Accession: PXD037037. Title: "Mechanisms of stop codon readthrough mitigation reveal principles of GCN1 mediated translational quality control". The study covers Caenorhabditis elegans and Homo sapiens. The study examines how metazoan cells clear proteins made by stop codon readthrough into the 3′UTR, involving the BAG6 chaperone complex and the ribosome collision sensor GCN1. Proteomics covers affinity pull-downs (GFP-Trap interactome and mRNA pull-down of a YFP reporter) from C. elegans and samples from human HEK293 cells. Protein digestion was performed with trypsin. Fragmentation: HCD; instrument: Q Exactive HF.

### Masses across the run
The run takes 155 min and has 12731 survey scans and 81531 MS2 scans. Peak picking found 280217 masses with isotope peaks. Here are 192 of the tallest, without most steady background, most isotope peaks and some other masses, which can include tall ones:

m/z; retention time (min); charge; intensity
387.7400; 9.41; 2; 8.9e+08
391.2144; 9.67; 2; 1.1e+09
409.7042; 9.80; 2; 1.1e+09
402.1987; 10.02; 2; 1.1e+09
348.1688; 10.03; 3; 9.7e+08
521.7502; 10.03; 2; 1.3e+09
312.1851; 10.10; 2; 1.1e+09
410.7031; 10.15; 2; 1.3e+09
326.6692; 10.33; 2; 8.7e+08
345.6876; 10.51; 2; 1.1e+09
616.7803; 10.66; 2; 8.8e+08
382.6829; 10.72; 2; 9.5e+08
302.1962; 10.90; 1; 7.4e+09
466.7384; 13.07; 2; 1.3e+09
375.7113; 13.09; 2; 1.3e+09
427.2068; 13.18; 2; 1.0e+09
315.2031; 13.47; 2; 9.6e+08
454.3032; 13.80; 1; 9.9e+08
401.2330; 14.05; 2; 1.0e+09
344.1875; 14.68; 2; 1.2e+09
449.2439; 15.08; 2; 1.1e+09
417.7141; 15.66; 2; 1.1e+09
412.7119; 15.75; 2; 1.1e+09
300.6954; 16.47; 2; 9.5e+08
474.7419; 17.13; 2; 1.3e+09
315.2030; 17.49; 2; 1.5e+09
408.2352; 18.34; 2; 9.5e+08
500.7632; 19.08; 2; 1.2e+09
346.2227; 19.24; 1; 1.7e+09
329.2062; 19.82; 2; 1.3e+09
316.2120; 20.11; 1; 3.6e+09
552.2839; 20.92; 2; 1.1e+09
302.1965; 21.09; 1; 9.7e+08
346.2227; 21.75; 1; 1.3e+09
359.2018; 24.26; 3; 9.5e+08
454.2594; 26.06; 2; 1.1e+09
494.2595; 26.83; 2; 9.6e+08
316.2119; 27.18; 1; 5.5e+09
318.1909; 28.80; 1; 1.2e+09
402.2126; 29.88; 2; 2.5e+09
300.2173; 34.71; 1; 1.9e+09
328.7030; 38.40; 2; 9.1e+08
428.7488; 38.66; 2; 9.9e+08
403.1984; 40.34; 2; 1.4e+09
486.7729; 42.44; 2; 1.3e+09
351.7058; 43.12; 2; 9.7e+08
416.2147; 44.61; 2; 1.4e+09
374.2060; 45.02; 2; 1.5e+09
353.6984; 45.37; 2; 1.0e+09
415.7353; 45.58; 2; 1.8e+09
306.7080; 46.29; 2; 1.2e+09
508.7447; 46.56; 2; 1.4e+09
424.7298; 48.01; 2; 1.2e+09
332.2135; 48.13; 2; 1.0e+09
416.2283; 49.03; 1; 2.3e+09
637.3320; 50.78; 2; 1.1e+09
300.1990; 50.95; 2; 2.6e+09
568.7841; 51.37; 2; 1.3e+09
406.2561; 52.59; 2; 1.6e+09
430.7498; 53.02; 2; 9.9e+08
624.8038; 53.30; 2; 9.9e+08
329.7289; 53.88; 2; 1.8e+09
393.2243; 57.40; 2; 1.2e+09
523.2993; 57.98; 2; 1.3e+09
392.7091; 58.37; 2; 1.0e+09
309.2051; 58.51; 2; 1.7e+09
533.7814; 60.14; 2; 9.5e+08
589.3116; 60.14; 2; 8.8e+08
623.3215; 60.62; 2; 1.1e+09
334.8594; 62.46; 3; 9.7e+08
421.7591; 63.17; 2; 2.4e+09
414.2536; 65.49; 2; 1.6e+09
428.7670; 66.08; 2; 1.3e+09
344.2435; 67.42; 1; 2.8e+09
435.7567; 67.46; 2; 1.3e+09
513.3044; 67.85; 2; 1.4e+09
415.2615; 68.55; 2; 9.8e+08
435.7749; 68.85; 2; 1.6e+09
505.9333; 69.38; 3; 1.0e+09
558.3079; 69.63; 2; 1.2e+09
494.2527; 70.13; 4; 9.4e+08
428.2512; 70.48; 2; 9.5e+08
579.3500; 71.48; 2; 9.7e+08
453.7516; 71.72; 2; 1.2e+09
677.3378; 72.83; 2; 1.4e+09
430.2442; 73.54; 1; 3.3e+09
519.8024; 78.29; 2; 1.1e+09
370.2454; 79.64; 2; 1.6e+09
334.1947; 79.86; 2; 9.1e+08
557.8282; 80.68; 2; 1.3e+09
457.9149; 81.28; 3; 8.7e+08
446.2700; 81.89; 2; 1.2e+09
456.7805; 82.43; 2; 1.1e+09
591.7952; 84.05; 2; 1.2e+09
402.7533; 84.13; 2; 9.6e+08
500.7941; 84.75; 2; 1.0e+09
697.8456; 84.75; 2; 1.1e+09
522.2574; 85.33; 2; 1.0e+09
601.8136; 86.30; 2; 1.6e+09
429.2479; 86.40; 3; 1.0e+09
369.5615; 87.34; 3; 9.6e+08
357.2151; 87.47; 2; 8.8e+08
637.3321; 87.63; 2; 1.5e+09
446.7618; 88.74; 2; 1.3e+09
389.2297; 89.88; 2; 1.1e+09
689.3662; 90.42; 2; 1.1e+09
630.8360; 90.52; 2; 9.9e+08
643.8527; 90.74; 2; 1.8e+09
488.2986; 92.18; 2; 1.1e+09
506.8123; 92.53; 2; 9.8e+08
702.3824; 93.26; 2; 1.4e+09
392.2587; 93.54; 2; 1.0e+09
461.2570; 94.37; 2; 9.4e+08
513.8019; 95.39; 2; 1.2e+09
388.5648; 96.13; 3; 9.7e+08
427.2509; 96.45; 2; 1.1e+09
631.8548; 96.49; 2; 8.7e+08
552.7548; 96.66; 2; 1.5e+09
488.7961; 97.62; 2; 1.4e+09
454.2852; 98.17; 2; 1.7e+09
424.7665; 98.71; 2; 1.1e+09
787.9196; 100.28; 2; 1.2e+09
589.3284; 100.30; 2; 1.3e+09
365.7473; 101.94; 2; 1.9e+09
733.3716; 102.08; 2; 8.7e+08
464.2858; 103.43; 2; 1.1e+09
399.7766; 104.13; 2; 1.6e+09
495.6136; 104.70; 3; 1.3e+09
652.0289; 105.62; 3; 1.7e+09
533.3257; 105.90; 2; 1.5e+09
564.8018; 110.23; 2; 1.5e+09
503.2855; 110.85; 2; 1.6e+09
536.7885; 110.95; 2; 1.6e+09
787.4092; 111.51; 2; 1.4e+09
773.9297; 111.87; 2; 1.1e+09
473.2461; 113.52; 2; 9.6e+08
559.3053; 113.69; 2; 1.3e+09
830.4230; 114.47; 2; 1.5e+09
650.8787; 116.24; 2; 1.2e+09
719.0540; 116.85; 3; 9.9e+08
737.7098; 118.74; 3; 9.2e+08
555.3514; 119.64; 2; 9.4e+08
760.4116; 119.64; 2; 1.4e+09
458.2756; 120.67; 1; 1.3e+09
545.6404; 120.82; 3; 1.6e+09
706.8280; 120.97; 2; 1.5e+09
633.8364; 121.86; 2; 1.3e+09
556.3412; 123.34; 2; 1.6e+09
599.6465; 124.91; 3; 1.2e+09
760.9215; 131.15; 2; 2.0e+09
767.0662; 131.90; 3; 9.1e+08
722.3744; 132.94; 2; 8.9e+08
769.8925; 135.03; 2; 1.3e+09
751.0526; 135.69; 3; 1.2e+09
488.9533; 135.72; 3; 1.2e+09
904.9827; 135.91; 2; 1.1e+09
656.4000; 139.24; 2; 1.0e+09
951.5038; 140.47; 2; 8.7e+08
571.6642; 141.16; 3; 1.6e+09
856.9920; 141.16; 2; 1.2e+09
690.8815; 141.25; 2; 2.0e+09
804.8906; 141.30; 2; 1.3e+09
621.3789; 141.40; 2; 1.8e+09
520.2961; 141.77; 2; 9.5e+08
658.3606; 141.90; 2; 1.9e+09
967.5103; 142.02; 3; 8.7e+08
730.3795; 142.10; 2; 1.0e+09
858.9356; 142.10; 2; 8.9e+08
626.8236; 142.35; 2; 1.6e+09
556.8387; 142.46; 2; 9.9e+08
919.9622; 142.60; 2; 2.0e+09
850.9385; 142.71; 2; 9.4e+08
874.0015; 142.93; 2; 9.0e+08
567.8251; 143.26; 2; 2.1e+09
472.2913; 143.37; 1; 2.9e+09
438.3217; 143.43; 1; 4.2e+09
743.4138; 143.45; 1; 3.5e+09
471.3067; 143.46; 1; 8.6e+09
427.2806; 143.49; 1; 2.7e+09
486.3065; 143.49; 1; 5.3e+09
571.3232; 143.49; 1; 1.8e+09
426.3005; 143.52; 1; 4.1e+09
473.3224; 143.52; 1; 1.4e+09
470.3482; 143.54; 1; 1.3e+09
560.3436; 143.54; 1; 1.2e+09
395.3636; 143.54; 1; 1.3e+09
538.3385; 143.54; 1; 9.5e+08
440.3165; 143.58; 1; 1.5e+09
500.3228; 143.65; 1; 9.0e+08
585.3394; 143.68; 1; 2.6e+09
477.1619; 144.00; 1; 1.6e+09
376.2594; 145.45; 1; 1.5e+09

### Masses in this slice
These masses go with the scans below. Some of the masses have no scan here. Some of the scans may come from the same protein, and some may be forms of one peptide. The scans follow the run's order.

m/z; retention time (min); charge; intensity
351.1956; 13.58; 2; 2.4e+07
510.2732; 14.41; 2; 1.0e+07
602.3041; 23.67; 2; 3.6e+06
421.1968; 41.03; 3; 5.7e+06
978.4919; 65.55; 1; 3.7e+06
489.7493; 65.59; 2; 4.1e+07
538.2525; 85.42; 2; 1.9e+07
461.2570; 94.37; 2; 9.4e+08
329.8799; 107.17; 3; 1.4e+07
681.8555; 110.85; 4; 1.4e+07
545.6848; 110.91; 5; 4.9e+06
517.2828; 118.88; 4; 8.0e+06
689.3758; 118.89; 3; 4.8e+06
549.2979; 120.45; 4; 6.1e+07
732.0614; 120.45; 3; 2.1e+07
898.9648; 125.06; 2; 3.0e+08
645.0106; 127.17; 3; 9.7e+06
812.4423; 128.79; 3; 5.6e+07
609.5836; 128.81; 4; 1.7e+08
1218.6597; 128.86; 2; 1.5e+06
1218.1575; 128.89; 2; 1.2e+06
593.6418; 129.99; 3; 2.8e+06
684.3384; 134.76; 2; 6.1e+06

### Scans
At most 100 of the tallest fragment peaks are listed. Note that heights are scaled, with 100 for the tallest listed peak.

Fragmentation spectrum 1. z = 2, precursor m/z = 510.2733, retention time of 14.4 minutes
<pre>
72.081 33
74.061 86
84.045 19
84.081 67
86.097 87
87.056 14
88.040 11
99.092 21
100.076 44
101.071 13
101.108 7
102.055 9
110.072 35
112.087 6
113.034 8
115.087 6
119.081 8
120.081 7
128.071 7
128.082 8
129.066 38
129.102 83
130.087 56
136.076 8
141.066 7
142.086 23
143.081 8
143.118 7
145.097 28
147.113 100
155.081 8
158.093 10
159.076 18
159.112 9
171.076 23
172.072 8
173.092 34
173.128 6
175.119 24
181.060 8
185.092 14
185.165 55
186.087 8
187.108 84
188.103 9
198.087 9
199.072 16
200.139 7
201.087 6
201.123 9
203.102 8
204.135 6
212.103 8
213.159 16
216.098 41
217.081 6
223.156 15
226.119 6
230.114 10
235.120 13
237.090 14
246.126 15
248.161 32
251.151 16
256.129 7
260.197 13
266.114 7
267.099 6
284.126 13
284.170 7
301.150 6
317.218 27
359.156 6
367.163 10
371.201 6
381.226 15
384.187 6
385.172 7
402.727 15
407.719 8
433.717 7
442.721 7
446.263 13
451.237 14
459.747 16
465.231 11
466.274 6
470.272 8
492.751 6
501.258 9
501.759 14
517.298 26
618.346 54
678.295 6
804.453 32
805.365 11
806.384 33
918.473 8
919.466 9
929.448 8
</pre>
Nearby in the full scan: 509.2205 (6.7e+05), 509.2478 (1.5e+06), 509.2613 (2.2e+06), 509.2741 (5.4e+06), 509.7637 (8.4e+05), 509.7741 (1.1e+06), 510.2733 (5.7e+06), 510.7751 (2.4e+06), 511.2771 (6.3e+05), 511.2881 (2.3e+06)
Labelled peaks: y1+ +K 147.113, y2+ +L 260.197, y3+ +G 317.218, y4+ +E 446.263, y5+ +A 517.298, y6+ +T 618.346, y7+ +K[+58.0055] 804.453, y7++ 402.727, y8++ +N 459.747, b2+ +TN 216.098, y1-H2O+ 129.102, y1-NH3+ 130.087, y8-NH3++ 451.237, b2-H2O+ 198.087, b2-NH3+ 199.072, b3-H2O+ 384.187, b3-NH3+ 385.172, a1+ 74.061, a2+ 188.103, parent-NH3++ 501.759, int. TAEG 359.156, immonium E-H2O 84.045, immonium K-NH3 84.081, immonium L/I 86.097, immonium N 87.056, immonium K 101.108, immonium E 102.055
Interpretation: TNK[+58.0055]TAEGLK
Assignment confidence: 0.75
Alternatives: none
Source protein: Large ribosomal subunit protein eL13 (rpl-13, P91128), if the peptide is right

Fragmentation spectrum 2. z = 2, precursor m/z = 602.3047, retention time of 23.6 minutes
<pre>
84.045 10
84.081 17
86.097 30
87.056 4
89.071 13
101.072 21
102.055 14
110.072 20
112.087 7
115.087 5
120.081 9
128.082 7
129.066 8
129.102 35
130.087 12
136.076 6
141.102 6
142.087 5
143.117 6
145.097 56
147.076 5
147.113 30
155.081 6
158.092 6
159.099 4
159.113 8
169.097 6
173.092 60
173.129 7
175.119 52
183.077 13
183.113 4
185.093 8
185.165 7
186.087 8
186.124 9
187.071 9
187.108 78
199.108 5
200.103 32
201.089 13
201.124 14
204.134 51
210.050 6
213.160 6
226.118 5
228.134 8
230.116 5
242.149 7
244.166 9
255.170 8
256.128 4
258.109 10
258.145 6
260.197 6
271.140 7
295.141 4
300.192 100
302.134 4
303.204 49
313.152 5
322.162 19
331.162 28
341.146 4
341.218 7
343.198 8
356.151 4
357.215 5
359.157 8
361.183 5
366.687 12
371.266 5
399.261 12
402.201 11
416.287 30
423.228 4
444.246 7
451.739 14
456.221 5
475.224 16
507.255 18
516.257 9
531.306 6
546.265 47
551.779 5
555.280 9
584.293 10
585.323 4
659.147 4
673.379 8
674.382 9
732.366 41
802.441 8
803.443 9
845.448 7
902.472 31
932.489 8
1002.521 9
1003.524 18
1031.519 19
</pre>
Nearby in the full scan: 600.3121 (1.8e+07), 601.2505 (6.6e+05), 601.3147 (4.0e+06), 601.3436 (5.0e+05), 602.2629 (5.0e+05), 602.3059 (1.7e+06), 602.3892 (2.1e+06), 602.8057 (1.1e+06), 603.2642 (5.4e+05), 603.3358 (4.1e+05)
Labelled peaks: y1+ +R 175.119, y3+ +AD 361.183, y4+ +N 475.224, y5+ +A 546.265, y6+ +K[+58.0055] 732.366, y6++ 366.687, y7+ +L 845.448, y7++ 423.228, y8+ +G 902.472, y8++ 451.739, y9+ +E 1031.519, y9++ 516.257, y10++ +A 551.779, b2+ +TA 173.092, b3+ +E 302.134, b4+ +G 359.157, y1-NH3+ 158.092, y9-H2O++ 507.255, b2-H2O+ 155.081, b4-H2O+ 341.146, a2+ 145.097, a4+ 331.162, int. AEG 258.109, int. GLK[+58.0055] 357.215, immonium E-H2O 84.045, immonium L/I 86.097, immonium N 87.056, immonium E 102.055, immonium R-NH3 112.087
Interpretation: TAEGLK[+58.0055]ANADR
Assignment confidence: 0.75
Alternatives: none
Source protein: Large ribosomal subunit protein eL13 (rpl-13, P91128), if the peptide is right

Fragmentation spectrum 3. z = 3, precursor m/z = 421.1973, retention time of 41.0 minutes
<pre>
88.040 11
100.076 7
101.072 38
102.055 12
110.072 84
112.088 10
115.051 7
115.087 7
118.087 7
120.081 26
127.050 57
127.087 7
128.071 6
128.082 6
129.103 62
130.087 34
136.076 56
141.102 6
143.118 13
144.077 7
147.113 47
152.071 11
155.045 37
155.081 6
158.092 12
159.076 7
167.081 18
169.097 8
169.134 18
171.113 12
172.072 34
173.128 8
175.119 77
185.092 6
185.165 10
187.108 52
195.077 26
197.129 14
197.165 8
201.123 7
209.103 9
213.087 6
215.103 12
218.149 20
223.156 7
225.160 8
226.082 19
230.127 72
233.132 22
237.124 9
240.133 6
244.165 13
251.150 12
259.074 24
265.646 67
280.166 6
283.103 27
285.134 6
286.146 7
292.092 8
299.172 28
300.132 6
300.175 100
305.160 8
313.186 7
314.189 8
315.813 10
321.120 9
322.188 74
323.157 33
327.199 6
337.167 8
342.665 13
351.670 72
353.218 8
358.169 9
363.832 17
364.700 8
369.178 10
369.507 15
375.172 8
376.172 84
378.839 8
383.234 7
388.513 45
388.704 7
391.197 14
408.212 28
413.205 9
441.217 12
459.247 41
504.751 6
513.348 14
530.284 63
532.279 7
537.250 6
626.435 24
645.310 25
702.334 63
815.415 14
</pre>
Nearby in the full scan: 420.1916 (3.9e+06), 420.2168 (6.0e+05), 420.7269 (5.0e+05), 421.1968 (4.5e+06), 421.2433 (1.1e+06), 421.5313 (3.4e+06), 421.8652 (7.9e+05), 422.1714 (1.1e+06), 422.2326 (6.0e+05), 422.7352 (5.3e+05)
Labelled peaks: y1+ +R 175.119, y2+ +F 322.188, y3+ +H 459.247, y3++ 230.127, y4+ +A 530.284, y4++ 265.646, y5+ +N[+0.9840] 645.310, y5++ 323.157, y6+ +G 702.334, y6++ 351.670, y7+ +L 815.415, y7++ 408.212, b2+ +GN 172.072, b3+ +Q 300.132, y1-NH3+ 158.092, y2-NH3+ 305.160, y9-NH3++ 537.250, b2-NH3+ 155.045, b3-NH3+ 283.103, a2+ 144.077, int. LG-CO 143.118, int. LG 171.113, int. AH 209.103, int. HF 285.134, immonium Q 101.072, immonium H 110.072, immonium R-NH3 112.088, immonium F 120.081
Interpretation: GNQM[+15.9949]LGN[+0.9840]AHFR
Assignment confidence: 0.99
Alternatives: none
Source protein: Large ribosomal subunit protein eL13 (rpl-13, P91128)

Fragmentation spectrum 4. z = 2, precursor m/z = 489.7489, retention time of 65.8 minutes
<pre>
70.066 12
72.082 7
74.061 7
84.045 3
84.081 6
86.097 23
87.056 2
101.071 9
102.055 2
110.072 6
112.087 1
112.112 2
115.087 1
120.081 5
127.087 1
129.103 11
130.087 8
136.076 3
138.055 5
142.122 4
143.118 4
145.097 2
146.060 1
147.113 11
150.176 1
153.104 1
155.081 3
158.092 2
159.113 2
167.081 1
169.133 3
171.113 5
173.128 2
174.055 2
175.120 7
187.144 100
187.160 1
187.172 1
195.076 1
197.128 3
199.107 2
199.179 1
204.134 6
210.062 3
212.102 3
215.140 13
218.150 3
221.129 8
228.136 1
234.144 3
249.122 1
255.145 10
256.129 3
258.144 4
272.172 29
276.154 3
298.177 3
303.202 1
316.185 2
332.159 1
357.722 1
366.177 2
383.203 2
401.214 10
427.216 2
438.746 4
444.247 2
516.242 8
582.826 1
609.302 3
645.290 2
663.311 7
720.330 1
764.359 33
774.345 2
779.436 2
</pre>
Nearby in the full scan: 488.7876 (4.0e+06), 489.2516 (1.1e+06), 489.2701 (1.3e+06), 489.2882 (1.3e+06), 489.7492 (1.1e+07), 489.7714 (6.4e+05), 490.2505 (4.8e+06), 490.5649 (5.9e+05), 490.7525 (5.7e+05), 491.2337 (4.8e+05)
Labelled peaks: y1+ +R 175.120, y2+ +P 272.172, y3+ +E 401.214, y4+ +D 516.242, y5+ +F 663.311, y5++ 332.159, y6+ +T 764.359, b2+ +TI 215.140, b3+ +T 316.185, y1-NH3+ 158.092, y2-NH3+ 255.145, y3-H2O+ 383.203, b2-H2O+ 197.128, b3-H2O+ 298.177, a1+ 74.061, a2+ 187.144, int. TF-CO 221.129, int. TF 249.122, immonium P 70.066, immonium E-H2O 84.045, immonium L/I 86.097, immonium E 102.055, immonium R-NH3 112.087, immonium F 120.081
Interpretation: TITFDEPR
Assignment confidence: 0.99
Alternatives: none
Source protein: Large ribosomal subunit protein eL13 (rpl-13, P91128)

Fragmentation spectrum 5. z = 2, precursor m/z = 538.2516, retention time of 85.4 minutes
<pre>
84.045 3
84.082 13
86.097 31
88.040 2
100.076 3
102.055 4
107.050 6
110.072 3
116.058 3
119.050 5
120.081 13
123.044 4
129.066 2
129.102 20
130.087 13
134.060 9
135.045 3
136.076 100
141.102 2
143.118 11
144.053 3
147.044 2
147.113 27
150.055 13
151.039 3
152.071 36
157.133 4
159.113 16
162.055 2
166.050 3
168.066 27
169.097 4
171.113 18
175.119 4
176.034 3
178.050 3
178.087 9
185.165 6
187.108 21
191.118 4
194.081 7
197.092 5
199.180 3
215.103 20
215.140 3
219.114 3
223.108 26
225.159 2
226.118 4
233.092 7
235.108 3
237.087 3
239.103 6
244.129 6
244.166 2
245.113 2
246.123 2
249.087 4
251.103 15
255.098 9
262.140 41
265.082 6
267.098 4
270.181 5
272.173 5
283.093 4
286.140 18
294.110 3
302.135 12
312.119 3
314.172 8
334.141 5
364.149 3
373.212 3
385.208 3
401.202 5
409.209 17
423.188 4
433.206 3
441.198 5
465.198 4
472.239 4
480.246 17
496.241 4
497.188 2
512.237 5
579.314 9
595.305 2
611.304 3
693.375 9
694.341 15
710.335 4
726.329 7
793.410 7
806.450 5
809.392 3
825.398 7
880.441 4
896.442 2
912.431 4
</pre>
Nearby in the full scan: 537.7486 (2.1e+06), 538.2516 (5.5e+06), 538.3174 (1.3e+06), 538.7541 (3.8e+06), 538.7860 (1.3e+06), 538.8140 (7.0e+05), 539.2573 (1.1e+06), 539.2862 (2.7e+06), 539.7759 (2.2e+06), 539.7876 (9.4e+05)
Labelled peaks: -
Interpretation: no reliable match

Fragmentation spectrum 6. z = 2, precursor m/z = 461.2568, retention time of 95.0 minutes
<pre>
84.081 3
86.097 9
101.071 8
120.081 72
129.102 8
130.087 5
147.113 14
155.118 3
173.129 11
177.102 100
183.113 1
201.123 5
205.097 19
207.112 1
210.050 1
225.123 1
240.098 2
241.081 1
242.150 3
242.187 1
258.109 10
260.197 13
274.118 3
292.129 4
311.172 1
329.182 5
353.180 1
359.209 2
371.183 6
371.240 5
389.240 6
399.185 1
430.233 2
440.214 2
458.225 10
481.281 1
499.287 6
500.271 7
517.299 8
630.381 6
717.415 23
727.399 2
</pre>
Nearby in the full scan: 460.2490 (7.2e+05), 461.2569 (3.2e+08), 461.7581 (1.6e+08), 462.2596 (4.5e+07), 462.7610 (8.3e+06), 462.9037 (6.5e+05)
Labelled peaks: y1+ +K 147.113, y2+ +L 260.197, y3+ +E 389.240, y4+ +Q 517.299, y5+ +L 630.381, y6+ +S 717.415, y6++ 359.209, b2+ +GF 205.097, b3+ +S 292.129, y1-H2O+ 129.102, y1-NH3+ 130.087, y2-H2O+ 242.187, y4-H2O+ 499.287, y4-NH3+ 500.271, b3-H2O+ 274.118, a2+ 177.102, int. SL-CO 173.129, int. SL-H2O 183.113, int. SL 201.123, int. QE-H2O 240.098, int. LQ 242.150, int. QE 258.109, int. SLQ-H2O 311.172, int. SLQ 329.182, int. SLQE 458.225, immonium K-NH3 84.081, immonium L/I 86.097, immonium Q 101.071, immonium F 120.081
Interpretation: GFSLQELK
Assignment confidence: 0.99
Alternatives: none
Source protein: Large ribosomal subunit protein eL13 (rpl-13, P91128)

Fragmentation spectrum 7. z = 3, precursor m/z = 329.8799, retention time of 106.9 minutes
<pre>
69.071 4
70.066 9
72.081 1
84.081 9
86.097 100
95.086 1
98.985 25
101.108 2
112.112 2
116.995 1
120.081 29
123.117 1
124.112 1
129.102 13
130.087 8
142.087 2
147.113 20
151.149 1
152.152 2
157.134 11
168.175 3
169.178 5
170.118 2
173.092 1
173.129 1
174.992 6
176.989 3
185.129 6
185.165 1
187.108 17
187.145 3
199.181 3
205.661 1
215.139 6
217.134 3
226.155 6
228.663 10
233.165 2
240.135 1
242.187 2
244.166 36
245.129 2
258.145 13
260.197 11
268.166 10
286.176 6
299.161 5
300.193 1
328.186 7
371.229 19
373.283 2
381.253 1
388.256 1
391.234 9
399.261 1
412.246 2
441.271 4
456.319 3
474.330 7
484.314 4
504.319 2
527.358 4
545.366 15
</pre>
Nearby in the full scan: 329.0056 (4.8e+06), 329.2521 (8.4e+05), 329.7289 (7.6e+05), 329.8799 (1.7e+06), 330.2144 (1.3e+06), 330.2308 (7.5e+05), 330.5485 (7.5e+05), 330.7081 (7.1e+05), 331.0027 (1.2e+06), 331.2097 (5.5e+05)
Labelled peaks: y1+ +K 147.113, y2+ +P 244.166, y3+ +F 391.234, y4+ +L 504.319, b2+ +AK[+58.0055] 258.145, b3+ +L 371.229, b4+ +I 484.314, y1-H2O+ 129.102, y1-NH3+ 130.087, y2-H2O+ 226.155, b2-H2O+ 240.135, a4+ 456.319, int. FP-CO 217.134, int. FP 245.129, int. K[+58.0055]L 300.193, immonium P 70.066, immonium K-NH3 84.081, immonium L/I 86.097, immonium K 101.108, immonium F 120.081
Interpretation: AK[+58.0055]LILFPK
Assignment confidence: 0.75
Alternatives: none
Source protein: Large ribosomal subunit protein eL13 (rpl-13, P91128), if the peptide is right

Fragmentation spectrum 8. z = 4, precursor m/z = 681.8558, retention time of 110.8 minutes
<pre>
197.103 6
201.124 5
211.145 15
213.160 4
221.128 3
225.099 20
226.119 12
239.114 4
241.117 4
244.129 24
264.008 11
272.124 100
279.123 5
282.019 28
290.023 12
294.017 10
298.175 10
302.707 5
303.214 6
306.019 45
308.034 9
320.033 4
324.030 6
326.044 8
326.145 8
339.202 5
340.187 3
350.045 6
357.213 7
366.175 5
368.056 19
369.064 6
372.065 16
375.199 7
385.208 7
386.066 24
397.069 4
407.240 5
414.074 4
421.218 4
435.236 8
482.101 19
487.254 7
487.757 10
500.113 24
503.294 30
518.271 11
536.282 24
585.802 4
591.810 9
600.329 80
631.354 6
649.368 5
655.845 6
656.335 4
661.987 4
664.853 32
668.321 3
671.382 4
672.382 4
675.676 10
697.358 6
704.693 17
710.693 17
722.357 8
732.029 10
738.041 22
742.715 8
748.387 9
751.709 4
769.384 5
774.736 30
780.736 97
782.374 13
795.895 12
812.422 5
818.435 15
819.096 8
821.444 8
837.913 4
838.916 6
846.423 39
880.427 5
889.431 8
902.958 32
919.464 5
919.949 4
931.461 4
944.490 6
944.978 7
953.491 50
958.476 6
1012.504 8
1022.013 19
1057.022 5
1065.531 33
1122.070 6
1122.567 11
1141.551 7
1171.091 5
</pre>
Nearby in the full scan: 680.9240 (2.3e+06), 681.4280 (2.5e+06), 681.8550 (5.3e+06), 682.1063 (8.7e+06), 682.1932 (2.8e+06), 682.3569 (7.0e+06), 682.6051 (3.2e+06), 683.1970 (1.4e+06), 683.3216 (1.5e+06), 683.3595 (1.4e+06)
Labelled peaks: y2+ +RK 303.214, y4+ +AE 503.294, y7+ +VTD 818.435, y10++ +PRQ 600.329, y11++ +E 664.853, y12++ +D 722.357, y13++ +F 795.895, y14++ +T 846.423, y15++ +I 902.958, y16++ +T 953.491, y17++ +H 1022.013, y18++ +S 1065.531, y18+++ 710.693, y19++ +L 1122.070, y19+++ 748.387, y20+++ +P 780.736, b3+ +GDV 272.124, b4+ +L 385.208, y10-NH3++ 591.810, y11-H2O++ 655.845, y11-NH3++ 656.335, y14-NH3++ 837.913, y16-H2O++ 944.490, y18-NH3++ 1057.022, b17-H2O++ 944.978, a3+ 244.129, a4+ 357.213, int. SH-CO 197.103, int. LS 201.124, int. LP 211.145, int. VL 213.160, int. SH 225.099, int. HT 239.114, int. PLS 298.175, int. SHT 326.145, int. PLSH 435.236, int. PLSHT 536.282, int. PLSHTI 649.368, int. PRQVTD 697.358, y19++ 13C 1122.567
Interpretation: GDVLPLSHTITFDEPRQVTDAERK
Assignment confidence: 0.99
Alternatives: none
Source protein: Large ribosomal subunit protein eL13 (rpl-13, P91128)

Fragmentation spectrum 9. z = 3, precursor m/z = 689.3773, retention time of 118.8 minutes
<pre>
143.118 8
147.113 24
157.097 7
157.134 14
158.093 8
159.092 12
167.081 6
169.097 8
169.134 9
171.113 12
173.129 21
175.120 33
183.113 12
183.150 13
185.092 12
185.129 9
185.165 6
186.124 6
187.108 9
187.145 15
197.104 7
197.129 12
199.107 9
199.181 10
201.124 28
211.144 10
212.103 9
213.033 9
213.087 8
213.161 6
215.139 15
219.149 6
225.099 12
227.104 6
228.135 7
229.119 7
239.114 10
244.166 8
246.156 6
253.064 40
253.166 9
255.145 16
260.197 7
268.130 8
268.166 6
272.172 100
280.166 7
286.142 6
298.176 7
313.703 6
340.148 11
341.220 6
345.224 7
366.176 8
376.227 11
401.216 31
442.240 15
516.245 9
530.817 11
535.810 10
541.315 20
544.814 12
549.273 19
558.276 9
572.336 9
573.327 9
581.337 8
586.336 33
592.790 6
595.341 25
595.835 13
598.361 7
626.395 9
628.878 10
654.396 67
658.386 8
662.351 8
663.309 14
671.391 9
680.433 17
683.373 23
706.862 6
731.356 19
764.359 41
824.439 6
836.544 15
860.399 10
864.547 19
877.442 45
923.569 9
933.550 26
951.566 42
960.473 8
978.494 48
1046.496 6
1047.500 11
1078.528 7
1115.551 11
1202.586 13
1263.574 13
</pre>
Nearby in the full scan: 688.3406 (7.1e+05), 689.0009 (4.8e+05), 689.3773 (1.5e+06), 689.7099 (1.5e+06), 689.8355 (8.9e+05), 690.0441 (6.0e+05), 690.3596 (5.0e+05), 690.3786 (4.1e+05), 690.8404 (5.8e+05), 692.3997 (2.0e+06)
Against scan 4, the neutral mass is about 1087.63 Da heavier. Shared peaks include scan 4's y1+, y2+, y3+, y4+, y5+ and y6+.
Labelled peaks: y1+ +R 175.120, y2+ +P 272.172, y3+ +E 401.216, y4+ +D 516.245, y5+ +F 663.309, y6+ +T 764.359, y7+ +I 877.442, y8+ +T 978.494, y9+ +H 1115.551, y9++ 558.276, y10+ +S 1202.586, y12++ +PL 706.862, b4+ 442.240, b5+ +V 541.315, b6+ +L 654.396, b7++ +P 376.227, b8+ +L 864.547, b9+ +S 951.566, b10++ +H 544.814, b11++ +T 595.341, y1-NH3+ 158.093, y2-NH3+ 255.145, y8-H2O+ 960.473, y9-H2O++ 549.273, y10-H2O++ 592.790, b2-NH3+ 253.166, b9-H2O+ 933.550, b10-H2O++ 535.810, b11-H2O++ 586.336, b15-H2O++ 824.439, a9+ 923.569, parent-H2O+++ 683.373, int. LS-CO 173.129, int. LS-H2O 183.113, int. LP-CO 183.150, int. VL-CO 185.165, int. TI-CO 187.145, int. SH-CO 197.104, int. TI-H2O 197.129, int. EP-CO 199.107, int. LS 201.124, int. LP 211.144, int. VL 213.161, int. TI 215.139, int. SH 225.099, int. EP 227.104, int. HT 239.114, int. PLS-H2O 280.166, int. PLS 298.176
Interpretation: LRGDVLPLSHTITFDEPR
Assignment confidence: 0.99
Alternatives: none
Source protein: Large ribosomal subunit protein eL13 (rpl-13, P91128)

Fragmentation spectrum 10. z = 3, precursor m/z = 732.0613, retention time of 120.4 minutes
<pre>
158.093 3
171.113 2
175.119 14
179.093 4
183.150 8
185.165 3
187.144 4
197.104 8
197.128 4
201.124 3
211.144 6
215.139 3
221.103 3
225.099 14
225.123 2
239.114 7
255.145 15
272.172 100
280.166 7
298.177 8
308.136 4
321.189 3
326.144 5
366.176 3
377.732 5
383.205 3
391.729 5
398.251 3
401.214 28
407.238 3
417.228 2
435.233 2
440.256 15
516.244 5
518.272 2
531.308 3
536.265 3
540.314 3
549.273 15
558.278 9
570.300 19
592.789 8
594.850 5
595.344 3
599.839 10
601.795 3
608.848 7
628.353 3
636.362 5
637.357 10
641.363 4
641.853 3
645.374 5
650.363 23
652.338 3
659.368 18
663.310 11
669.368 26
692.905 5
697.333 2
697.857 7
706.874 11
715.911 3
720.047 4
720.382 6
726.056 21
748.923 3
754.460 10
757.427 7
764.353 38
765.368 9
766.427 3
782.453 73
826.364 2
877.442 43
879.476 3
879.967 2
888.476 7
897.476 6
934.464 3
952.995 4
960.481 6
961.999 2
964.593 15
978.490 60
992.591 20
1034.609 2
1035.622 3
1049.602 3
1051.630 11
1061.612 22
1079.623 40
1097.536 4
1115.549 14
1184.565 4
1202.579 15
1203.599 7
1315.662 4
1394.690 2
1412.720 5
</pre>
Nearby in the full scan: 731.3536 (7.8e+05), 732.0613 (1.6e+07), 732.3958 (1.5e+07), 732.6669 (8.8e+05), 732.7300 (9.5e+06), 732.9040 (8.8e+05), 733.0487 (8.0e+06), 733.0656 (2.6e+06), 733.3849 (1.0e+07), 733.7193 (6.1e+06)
Against scan 9, this peptide measures about 128.05 Da heavier. The peaks in common include that scan's y4+, y5+, y6+, y7+, y8+, y9+, y9++ and y10+. Shifted by that mass, divided by the ion's charge: scan 9's b4+ to 570.300 (b5+ here), b5+ to 669.368 (b6+ here), b6+ to 782.453 (b7+ here), b7++ to 440.256 (b8++ here), b8+ to 992.591 (b9+ here).
Labelled peaks: y1+ +R 175.119, y2+ +P 272.172, y3+ +E 401.214, y4+ +D 516.244, y5+ +F 663.310, y6+ +T 764.353, y7+ +I 877.442, y8+ +T 978.490, y9+ +H 1115.549, y9++ 558.278, y10+ +S 1202.579, y10++ 601.795, y11+ +L 1315.662, y12+ +P 1412.720, b3+ +QLR 398.251, b5+ +GD 570.300, b6+ +V 669.368, b7+ +L 782.453, b7++ 391.729, b8++ +P 440.256, b9+ +L 992.591, b10+ +S 1079.623, b10++ 540.314, b11++ +H 608.848, b12++ +T 659.368, b13++ +I 715.911, b14++ +T 766.427, b16++ +FD 897.476, b17++ +E 961.999, y1-NH3+ 158.093, y2-NH3+ 255.145, y3-H2O+ 383.205, y8-H2O+ 960.481, y9-H2O+ 1097.536, y9-H2O++ 549.273, y10-H2O+ 1184.565, y10-H2O++ 592.789, y12-H2O++ 697.857, b2-NH3+ 225.123, b6-NH3+ 652.338, b10-H2O+ 1061.612, b10-H2O++ 531.308, b11-H2O++ 599.839, b12-H2O++ 650.363, b14-H2O++ 757.427, b16-H2O++ 888.476, b17-H2O++ 952.995, a7+ 754.460, a9+ 964.593, a10+ 1051.630, parent-H2O+++ 726.056, int. LP-CO 183.150, int. TI-CO 187.144, int. SH-CO 197.104, int. TI-H2O 197.128, int. LS 201.124, int. LP 211.144, int. TI 215.139, int. HT-H2O 221.103, int. SH 225.099, int. HT 239.114, int. PLS-H2O 280.166, int. PLS 298.177, int. SHT-H2O 308.136, int. SHT 326.144, int. PLSH 435.233
Interpretation: QLRGDVLPLSHTITFDEPR
Assignment confidence: 0.98
Alternatives: none
Source protein: Large ribosomal subunit protein eL13 (rpl-13, P91128)

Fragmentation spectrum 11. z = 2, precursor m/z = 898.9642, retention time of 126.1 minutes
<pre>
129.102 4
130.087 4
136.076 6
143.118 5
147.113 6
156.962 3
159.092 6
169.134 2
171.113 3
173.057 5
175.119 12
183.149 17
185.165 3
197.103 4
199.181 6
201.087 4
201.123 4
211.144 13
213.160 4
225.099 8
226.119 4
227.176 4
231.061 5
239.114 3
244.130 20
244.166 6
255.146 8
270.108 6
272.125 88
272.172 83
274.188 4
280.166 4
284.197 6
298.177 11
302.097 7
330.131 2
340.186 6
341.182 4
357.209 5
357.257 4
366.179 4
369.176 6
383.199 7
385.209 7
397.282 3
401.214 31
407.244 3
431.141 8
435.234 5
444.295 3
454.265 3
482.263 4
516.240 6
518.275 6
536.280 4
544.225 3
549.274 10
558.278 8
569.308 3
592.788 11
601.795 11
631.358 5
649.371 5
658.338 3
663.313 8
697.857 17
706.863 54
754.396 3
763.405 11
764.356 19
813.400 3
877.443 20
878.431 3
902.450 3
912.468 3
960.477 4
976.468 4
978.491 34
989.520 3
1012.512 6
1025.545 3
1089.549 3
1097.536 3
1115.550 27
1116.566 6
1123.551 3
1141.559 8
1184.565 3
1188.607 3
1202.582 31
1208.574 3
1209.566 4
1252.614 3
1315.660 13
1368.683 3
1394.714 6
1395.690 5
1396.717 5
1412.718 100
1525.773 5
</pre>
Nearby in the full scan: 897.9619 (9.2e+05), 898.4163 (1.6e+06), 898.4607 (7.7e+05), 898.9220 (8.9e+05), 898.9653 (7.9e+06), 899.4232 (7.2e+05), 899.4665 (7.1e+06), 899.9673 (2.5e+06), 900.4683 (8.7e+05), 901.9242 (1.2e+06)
Against scan 9, the neutral mass is about 269.20 Da lighter. The peaks in common include that scan's y5+, y6+, y7+, y8+, y9+, y9++, y10+ and y12++. Shifted by that mass: that scan's b5+ to 272.125 (b3+ here), b6+ to 385.209 (b4+ here).
Labelled peaks: y1+ +R 175.119, y2+ +P 272.172, y3+ +E 401.214, y4+ +D 516.240, y5+ +F 663.313, y6+ +T 764.356, y7+ +I 877.443, y8+ +T 978.491, y9+ +H 1115.550, y9++ 558.278, y10+ +S 1202.582, y10++ 601.795, y11+ +L 1315.660, y11++ 658.338, y12+ +P 1412.718, y12++ 706.863, y13++ +L 763.405, b2+ +GD 173.057, b3+ +V 272.125, b4+ +L 385.209, b5+ +P 482.263, b13+ 1396.717, y2-NH3+ 255.146, y8-H2O+ 960.477, y9-H2O+ 1097.536, y9-H2O++ 549.274, y10-H2O+ 1184.565, y10-H2O++ 592.788, y12-H2O+ 1394.714, y12-NH3+ 1395.690, y12-H2O++ 697.857, y13-H2O++ 754.396, a3+ 244.130, a5+ 454.265, int. LP-CO 183.149, int. VL-CO 185.165, int. SH-CO 197.103, int. LS 201.123, int. LP 211.144, int. VL 213.160, int. SH 225.099, int. HT 239.114, int. PLS-H2O 280.166, int. PLS 298.177, int. PLSH 435.234, int. PLSHT 536.280, int. PLSHTI 649.371
Interpretation: GDVLPLSHTITFDEPR
Assignment confidence: 0.99
Alternatives: none
Source protein: Large ribosomal subunit protein eL13 (rpl-13, P91128)
Looks chimeric with: DDAELYIVEDEM[+15.9949]PIK, 2+, precursor 898.42. Ions: y1+ 147.113, b2+ 231.061, b3+ 302.097, b4+ 431.141, b5+ 544.225, y8+ 976.468, y9+ 1089.549, y10+ 1252.614

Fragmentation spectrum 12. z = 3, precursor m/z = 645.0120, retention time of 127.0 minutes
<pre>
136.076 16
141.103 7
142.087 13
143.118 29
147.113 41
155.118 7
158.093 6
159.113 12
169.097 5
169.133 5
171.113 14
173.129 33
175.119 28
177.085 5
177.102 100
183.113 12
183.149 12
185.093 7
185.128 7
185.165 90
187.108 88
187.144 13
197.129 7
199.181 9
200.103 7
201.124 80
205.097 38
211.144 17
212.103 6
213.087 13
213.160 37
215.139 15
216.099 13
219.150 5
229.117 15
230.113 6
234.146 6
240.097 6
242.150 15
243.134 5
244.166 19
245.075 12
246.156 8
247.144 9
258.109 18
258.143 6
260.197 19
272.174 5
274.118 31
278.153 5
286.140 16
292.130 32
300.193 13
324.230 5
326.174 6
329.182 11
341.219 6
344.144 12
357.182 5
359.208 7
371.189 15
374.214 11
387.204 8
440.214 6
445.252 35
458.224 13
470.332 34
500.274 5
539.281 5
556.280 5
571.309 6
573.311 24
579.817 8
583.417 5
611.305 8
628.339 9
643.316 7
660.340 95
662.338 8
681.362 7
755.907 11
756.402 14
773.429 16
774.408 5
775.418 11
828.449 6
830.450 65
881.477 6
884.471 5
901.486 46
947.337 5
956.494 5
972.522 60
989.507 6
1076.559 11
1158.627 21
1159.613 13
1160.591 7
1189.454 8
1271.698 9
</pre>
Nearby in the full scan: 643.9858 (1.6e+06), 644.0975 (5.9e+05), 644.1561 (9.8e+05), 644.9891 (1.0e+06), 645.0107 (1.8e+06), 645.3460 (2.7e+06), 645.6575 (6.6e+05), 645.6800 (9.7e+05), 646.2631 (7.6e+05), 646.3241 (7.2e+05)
Compared with scan 6, this peptide measures about 1011.52 Da heavier. Shared peaks include that scan's b2+ and b3+. Moved by the same mass: that scan's y1+ to 1158.627 (y11+ here), y2+ to 1271.698 (y12+ here).
Labelled peaks: y1+ +R 175.119, y2+ +A 246.156, y3+ +Q 374.214, y4+ +A 445.252, y5+ +Q 573.311, y6+ +S 660.340, y7+ +I 773.429, y8+ +G 830.450, y9+ +A 901.486, y10+ +A 972.522, y11+ +K[+58.0055] 1158.627, y11++ 579.817, y12+ +L 1271.698, b2+ +GF 205.097, b3+ +S 292.130, b11+ 1160.591, y1-NH3+ 158.093, y5-NH3+ 556.280, y6-NH3+ 643.316, y7-NH3+ 756.402, y14-H2O++ 755.907, b3-H2O+ 274.118, b4-H2O+ 387.204, b12-H2O++ 628.339, a2+ 177.102, int. GI-CO 143.118, int. GI 171.113, int. SL-CO 173.129, int. SL-H2O 183.113, int. QA 200.103, int. SL 201.124, int. EL-CO 215.139, int. SQ 216.099, int. QE-CO 230.113, int. QE-H2O 240.097, int. LQ 242.150, int. EL 243.134, int. QE 258.109, int. K[+58.0055]A 258.143, int. LK[+58.0055] 300.193, int. SLQ 329.182, int. SLQE 458.224, int. ELK[+58.0055]A 500.274
Interpretation: GFSLQELK[+58.0055]AAGISQAQAR
Assignment confidence: 0.75
Alternatives: none
Source protein: Large ribosomal subunit protein eL13 (rpl-13, P91128), if the peptide is right

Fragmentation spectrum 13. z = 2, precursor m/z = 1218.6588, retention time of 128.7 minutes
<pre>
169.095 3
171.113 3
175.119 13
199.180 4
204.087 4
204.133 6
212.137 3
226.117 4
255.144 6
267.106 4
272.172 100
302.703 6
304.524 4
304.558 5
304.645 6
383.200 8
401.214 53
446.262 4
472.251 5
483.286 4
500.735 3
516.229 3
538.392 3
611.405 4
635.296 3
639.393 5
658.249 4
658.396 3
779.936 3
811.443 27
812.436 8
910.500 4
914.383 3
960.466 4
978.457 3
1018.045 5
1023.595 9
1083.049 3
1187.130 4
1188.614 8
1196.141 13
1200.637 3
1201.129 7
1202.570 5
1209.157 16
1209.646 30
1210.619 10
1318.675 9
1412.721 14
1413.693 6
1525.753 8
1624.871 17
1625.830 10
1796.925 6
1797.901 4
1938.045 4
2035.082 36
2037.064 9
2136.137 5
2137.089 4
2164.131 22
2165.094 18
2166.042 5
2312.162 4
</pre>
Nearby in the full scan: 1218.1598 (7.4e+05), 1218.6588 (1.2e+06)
Labelled peaks: y1+ +R 175.119, y2+ +P 272.172, y3+ +E 401.214, y10+ 1202.570, y12+ +PL 1412.721, y14+ +VL 1624.871, y16+ +GD 1796.925, b2+ +VA 171.113, b5+ +AQL 483.286, b6+ +R 639.393, b8+ +GD 811.443, b9+ +V 910.500, b10+ +L 1023.595, b15++ 779.936, b19+ 2035.082, b19++ 1018.045, b20+ +E 2164.131, y2-NH3+ 255.144, y3-H2O+ 383.200, y8-H2O+ 960.466, a20+ 2136.137, parent-H2O++ 1209.157, parent-NH3++ 1209.646
Interpretation: VAAQLRGDVLPLSHTITFDEPR via the M+1 peak
Assignment confidence: 0.99
Alternatives: none
Source protein: Large ribosomal subunit protein eL13 (rpl-13, P91128)

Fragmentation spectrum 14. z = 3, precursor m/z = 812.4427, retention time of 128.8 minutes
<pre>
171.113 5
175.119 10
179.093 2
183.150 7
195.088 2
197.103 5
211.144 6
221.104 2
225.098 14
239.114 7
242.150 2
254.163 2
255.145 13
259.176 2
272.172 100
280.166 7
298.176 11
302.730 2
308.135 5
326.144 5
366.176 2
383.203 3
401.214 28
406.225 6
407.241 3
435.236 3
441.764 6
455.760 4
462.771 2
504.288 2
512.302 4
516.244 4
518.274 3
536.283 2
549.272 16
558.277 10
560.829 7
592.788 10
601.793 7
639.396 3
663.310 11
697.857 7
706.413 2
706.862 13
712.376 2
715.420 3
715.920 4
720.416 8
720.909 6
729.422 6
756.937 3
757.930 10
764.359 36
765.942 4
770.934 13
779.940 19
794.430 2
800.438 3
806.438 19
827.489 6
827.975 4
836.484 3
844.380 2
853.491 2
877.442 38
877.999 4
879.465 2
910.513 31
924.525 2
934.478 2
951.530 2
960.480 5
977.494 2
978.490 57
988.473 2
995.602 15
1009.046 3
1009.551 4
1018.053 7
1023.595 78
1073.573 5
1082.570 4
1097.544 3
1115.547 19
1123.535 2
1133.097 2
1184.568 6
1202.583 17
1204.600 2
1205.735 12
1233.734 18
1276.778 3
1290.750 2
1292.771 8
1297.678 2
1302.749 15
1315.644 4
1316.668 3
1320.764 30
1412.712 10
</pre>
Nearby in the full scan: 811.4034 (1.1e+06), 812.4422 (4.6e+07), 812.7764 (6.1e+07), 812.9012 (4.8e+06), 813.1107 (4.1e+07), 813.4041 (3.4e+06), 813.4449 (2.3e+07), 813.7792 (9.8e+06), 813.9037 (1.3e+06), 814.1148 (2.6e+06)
Against scan 10, this peptide measures about 241.14 Da heavier. Shared peaks include that scan's y6+, y7+, y8+, y9+, y9++, y10+, y10++ and y12+. Moved by the same mass, divided by the ion's charge: that scan's b3+ to 639.396 (b6+ here), b6+ to 910.513 (b9+ here), b7+ to 1023.595 (b10+ here), b7++ to 512.302 (b10++ here), b8++ to 560.829 (b11++ here).
Labelled peaks: y1+ +R 175.119, y2+ +P 272.172, y3+ +E 401.214, y4+ +D 516.244, y5+ +F 663.310, y6+ +T 764.359, y7+ +I 877.442, y8+ +T 978.490, y9+ +H 1115.547, y9++ 558.277, y10+ +S 1202.583, y10++ 601.793, y12+ +PL 1412.712, y12++ 706.862, y20++ 1133.097, b2+ +VA 171.113, b3+ +A 242.150, b6+ +QLR 639.396, b8++ +GD 406.225, b9+ +V 910.513, b9++ 455.760, b10+ +L 1023.595, b10++ 512.302, b11++ +P 560.829, b12+ +L 1233.734, b13+ +S 1320.764, b14++ +H 729.422, b15++ +T 779.940, b16++ +I 836.484, b19++ +TFD 1018.053, b20++ +E 1082.570, y2-H2O+ 254.163, y2-NH3+ 255.145, y3-H2O+ 383.203, y8-H2O+ 960.480, y9-H2O+ 1097.544, y9-H2O++ 549.272, y10-H2O+ 1184.568, y10-H2O++ 592.788, y12-H2O++ 697.857, b13-H2O+ 1302.749, b14-H2O++ 720.416, b14-NH3++ 720.909, b15-H2O++ 770.934, b16-NH3++ 827.975, b17-H2O++ 877.999, b18-H2O++ 951.530, b19-H2O++ 1009.046, b20-H2O++ 1073.573, a10+ 995.602, a12+ 1205.735, a13+ 1292.771, parent-H2O+++ 806.438, int. LP-CO 183.150, int. SH-CO 197.103, int. LP 211.144, int. HT-H2O 221.104, int. SH 225.098, int. HT 239.114, int. PLS-H2O 280.166, int. PLS 298.176, int. SHT-H2O 308.135, int. SHT 326.144, int. PLSH 435.236, int. PLSHT 536.283, b19-H2O++ 13C 1009.551
Interpretation: VAAQLRGDVLPLSHTITFDEPR
Assignment confidence: 0.99
Alternatives: none
Source protein: Large ribosomal subunit protein eL13 (rpl-13, P91128)

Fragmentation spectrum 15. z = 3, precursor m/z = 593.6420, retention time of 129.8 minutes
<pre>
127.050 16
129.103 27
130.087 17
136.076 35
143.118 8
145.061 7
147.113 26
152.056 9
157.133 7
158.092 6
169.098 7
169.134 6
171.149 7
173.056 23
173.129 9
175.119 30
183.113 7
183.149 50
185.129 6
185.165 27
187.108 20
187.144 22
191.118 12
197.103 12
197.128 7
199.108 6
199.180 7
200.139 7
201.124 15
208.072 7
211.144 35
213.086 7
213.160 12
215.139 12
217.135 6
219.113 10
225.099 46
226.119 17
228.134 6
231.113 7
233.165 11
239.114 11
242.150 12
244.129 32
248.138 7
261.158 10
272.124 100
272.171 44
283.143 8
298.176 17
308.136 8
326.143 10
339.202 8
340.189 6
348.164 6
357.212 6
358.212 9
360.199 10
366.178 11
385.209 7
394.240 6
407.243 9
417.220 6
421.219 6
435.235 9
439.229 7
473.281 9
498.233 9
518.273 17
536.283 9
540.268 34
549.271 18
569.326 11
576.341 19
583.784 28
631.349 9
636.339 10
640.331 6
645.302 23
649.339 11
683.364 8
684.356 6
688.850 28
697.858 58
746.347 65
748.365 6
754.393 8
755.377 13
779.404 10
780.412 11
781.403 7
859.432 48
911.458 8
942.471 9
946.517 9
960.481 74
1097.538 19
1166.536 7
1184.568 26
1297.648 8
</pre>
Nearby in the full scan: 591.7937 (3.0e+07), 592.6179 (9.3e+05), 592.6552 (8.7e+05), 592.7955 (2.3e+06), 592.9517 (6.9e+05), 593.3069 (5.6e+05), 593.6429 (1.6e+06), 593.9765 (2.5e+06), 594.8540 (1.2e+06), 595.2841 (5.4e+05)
Relative to scan 11, the neutral mass is about 18.01 Da lighter. Shared peaks include that scan's b2+, b3+, b4+, y1+ and y2+. Moved by the same mass: that scan's y4+ to 498.233, y5+ to 645.302, y6+ to 746.347, y7+ to 859.432, y8+ to 960.481.
Labelled peaks: y1+ +R 175.119, y2+ +P 272.171, y4+ +D[-18.0106]E 498.233, y5+ +F 645.302, y6+ +T 746.347, y7+ +I 859.432, y8+ +T 960.481, y9+ +H 1097.538, y9++ 549.271, y10+ +S 1184.568, y11+ +L 1297.648, y11++ 649.339, y12++ +P 697.858, y13++ +L 754.393, b2+ +GD 173.056, b3+ +V 272.124, b4+ +L 385.209, y1-NH3+ 158.092, y7-H2O++ 421.219, y8-H2O+ 942.471, y9-H2O++ 540.268, y10-H2O++ 583.784, y11-H2O++ 640.331, y12-H2O++ 688.850, a2+ 145.061, a3+ 244.129, a4+ 357.212, int. LS-CO 173.129, int. LS-H2O 183.113, int. LP-CO 183.149, int. VL-CO 185.165, int. TI-CO 187.144, int. SH-CO 197.103, int. TI-H2O 197.128, int. LS 201.124, int. LP 211.144, int. VL 213.160, int. TI 215.139, int. SH 225.099, int. HT 239.114, int. PLS 298.176, int. PLSH 435.235, int. LSHT 439.229, int. PLSHT 536.283
Interpretation: GDVLPLSHTITFD[-18.0106]EPR
Assignment confidence: 0.55
Alternatives: GDVLPLSHTITFDE[-18.0106]PR 0.30
The peaks do not settle the modification site.
Source protein: Large ribosomal subunit protein eL13 (rpl-13, P91128)

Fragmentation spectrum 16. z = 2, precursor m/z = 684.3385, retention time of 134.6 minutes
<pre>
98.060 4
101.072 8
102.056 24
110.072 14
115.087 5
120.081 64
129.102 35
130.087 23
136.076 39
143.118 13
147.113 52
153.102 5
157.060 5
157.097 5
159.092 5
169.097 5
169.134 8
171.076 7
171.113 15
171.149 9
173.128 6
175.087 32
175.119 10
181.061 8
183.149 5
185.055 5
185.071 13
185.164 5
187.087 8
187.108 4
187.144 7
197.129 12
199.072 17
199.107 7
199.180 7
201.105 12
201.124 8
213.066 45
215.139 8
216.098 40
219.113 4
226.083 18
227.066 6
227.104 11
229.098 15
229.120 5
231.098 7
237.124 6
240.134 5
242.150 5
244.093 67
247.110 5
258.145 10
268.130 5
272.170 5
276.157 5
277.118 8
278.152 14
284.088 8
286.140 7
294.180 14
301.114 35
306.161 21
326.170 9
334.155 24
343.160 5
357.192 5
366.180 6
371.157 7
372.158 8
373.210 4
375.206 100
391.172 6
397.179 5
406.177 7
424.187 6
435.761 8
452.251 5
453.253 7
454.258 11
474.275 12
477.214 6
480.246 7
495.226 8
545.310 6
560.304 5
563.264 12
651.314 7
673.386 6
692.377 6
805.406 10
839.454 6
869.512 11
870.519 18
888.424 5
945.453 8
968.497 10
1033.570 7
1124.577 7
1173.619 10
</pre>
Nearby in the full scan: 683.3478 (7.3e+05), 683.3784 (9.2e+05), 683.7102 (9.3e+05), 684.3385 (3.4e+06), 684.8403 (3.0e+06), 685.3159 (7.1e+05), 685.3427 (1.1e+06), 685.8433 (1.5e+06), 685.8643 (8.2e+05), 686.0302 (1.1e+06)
Labelled peaks: y1+ +K 147.113, y2+ +M 278.152, y3+ +P 375.206, y4+ +V 474.275, y5+ +A 545.310, y6+ +F 692.377, y7+ +F 839.454, y8+ +E 968.497, y10+ +GV 1124.577, b2+ +NE 244.093, b3+ +G 301.114, y1-H2O+ 129.102, y1-NH3+ 130.087, b2-H2O+ 226.083, b2-NH3+ 227.066, b3-NH3+ 284.088, a2+ 216.098, int. EGV-H2O 268.130, int. EGV 286.140, int. FFA 366.180, int. EFF-H2O 406.177, int. EFF 424.187, int. EFFA 495.226, immonium E 102.056, immonium F 120.081
Interpretation: NEGVEFFAVPMK
Assignment confidence: 0.99
Alternatives: none
Source protein: Phosphatidylglycerophosphatase and protein-tyrosine phosphatase 1 (CELE_F28C6.8, I2HA91)

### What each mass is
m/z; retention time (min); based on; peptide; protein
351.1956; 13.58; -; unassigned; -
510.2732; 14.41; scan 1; TNK[+58.0055]TAEGLK (uncertain); rpl-13, if the peptide is right
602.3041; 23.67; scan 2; TAEGLK[+58.0055]ANADR (uncertain); rpl-13, if the peptide is right
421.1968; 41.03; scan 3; GNQM[+15.9949]LGN[+0.9840]AHFR; rpl-13
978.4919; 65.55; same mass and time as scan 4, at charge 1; TITFDEPR; rpl-13
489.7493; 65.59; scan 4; TITFDEPR; rpl-13
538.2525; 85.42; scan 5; unassigned; -
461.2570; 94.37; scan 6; GFSLQELK; rpl-13
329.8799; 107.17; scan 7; AK[+58.0055]LILFPK (uncertain); rpl-13, if the peptide is right
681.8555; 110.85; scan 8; GDVLPLSHTITFDEPRQVTDAERK; rpl-13
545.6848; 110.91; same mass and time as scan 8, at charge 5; GDVLPLSHTITFDEPRQVTDAERK; rpl-13
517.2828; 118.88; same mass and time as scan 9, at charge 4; LRGDVLPLSHTITFDEPR; rpl-13
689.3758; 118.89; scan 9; LRGDVLPLSHTITFDEPR; rpl-13
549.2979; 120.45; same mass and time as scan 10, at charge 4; QLRGDVLPLSHTITFDEPR; rpl-13
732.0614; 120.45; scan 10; QLRGDVLPLSHTITFDEPR; rpl-13
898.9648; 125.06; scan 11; GDVLPLSHTITFDEPR; rpl-13
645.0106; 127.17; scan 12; GFSLQELK[+58.0055]AAGISQAQAR (uncertain); rpl-13, if the peptide is right
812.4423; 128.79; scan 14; VAAQLRGDVLPLSHTITFDEPR; rpl-13
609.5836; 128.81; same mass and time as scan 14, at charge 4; VAAQLRGDVLPLSHTITFDEPR; rpl-13
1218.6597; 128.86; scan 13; VAAQLRGDVLPLSHTITFDEPR via the M+1 peak; rpl-13
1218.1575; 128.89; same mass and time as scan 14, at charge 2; VAAQLRGDVLPLSHTITFDEPR; rpl-13
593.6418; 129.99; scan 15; GDVLPLSHTITFD[-18.0106]EPR (site uncertain); rpl-13
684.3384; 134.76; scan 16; NEGVEFFAVPMK; Phosphatidylglycerophosphatase and protein-tyrosine phosphatase 1 (I2HA91)

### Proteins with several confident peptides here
- Scans 3, 4, 6, 8, 9, 10, 11, 13, 14 and 15: 8 peptides of Large ribosomal subunit protein eL13 (rpl-13, P91128). These scans cover residues 5-15, 75-82 and 146-175 of its 207 residues. Scans 1, 2, 7 and 12 may belong here too.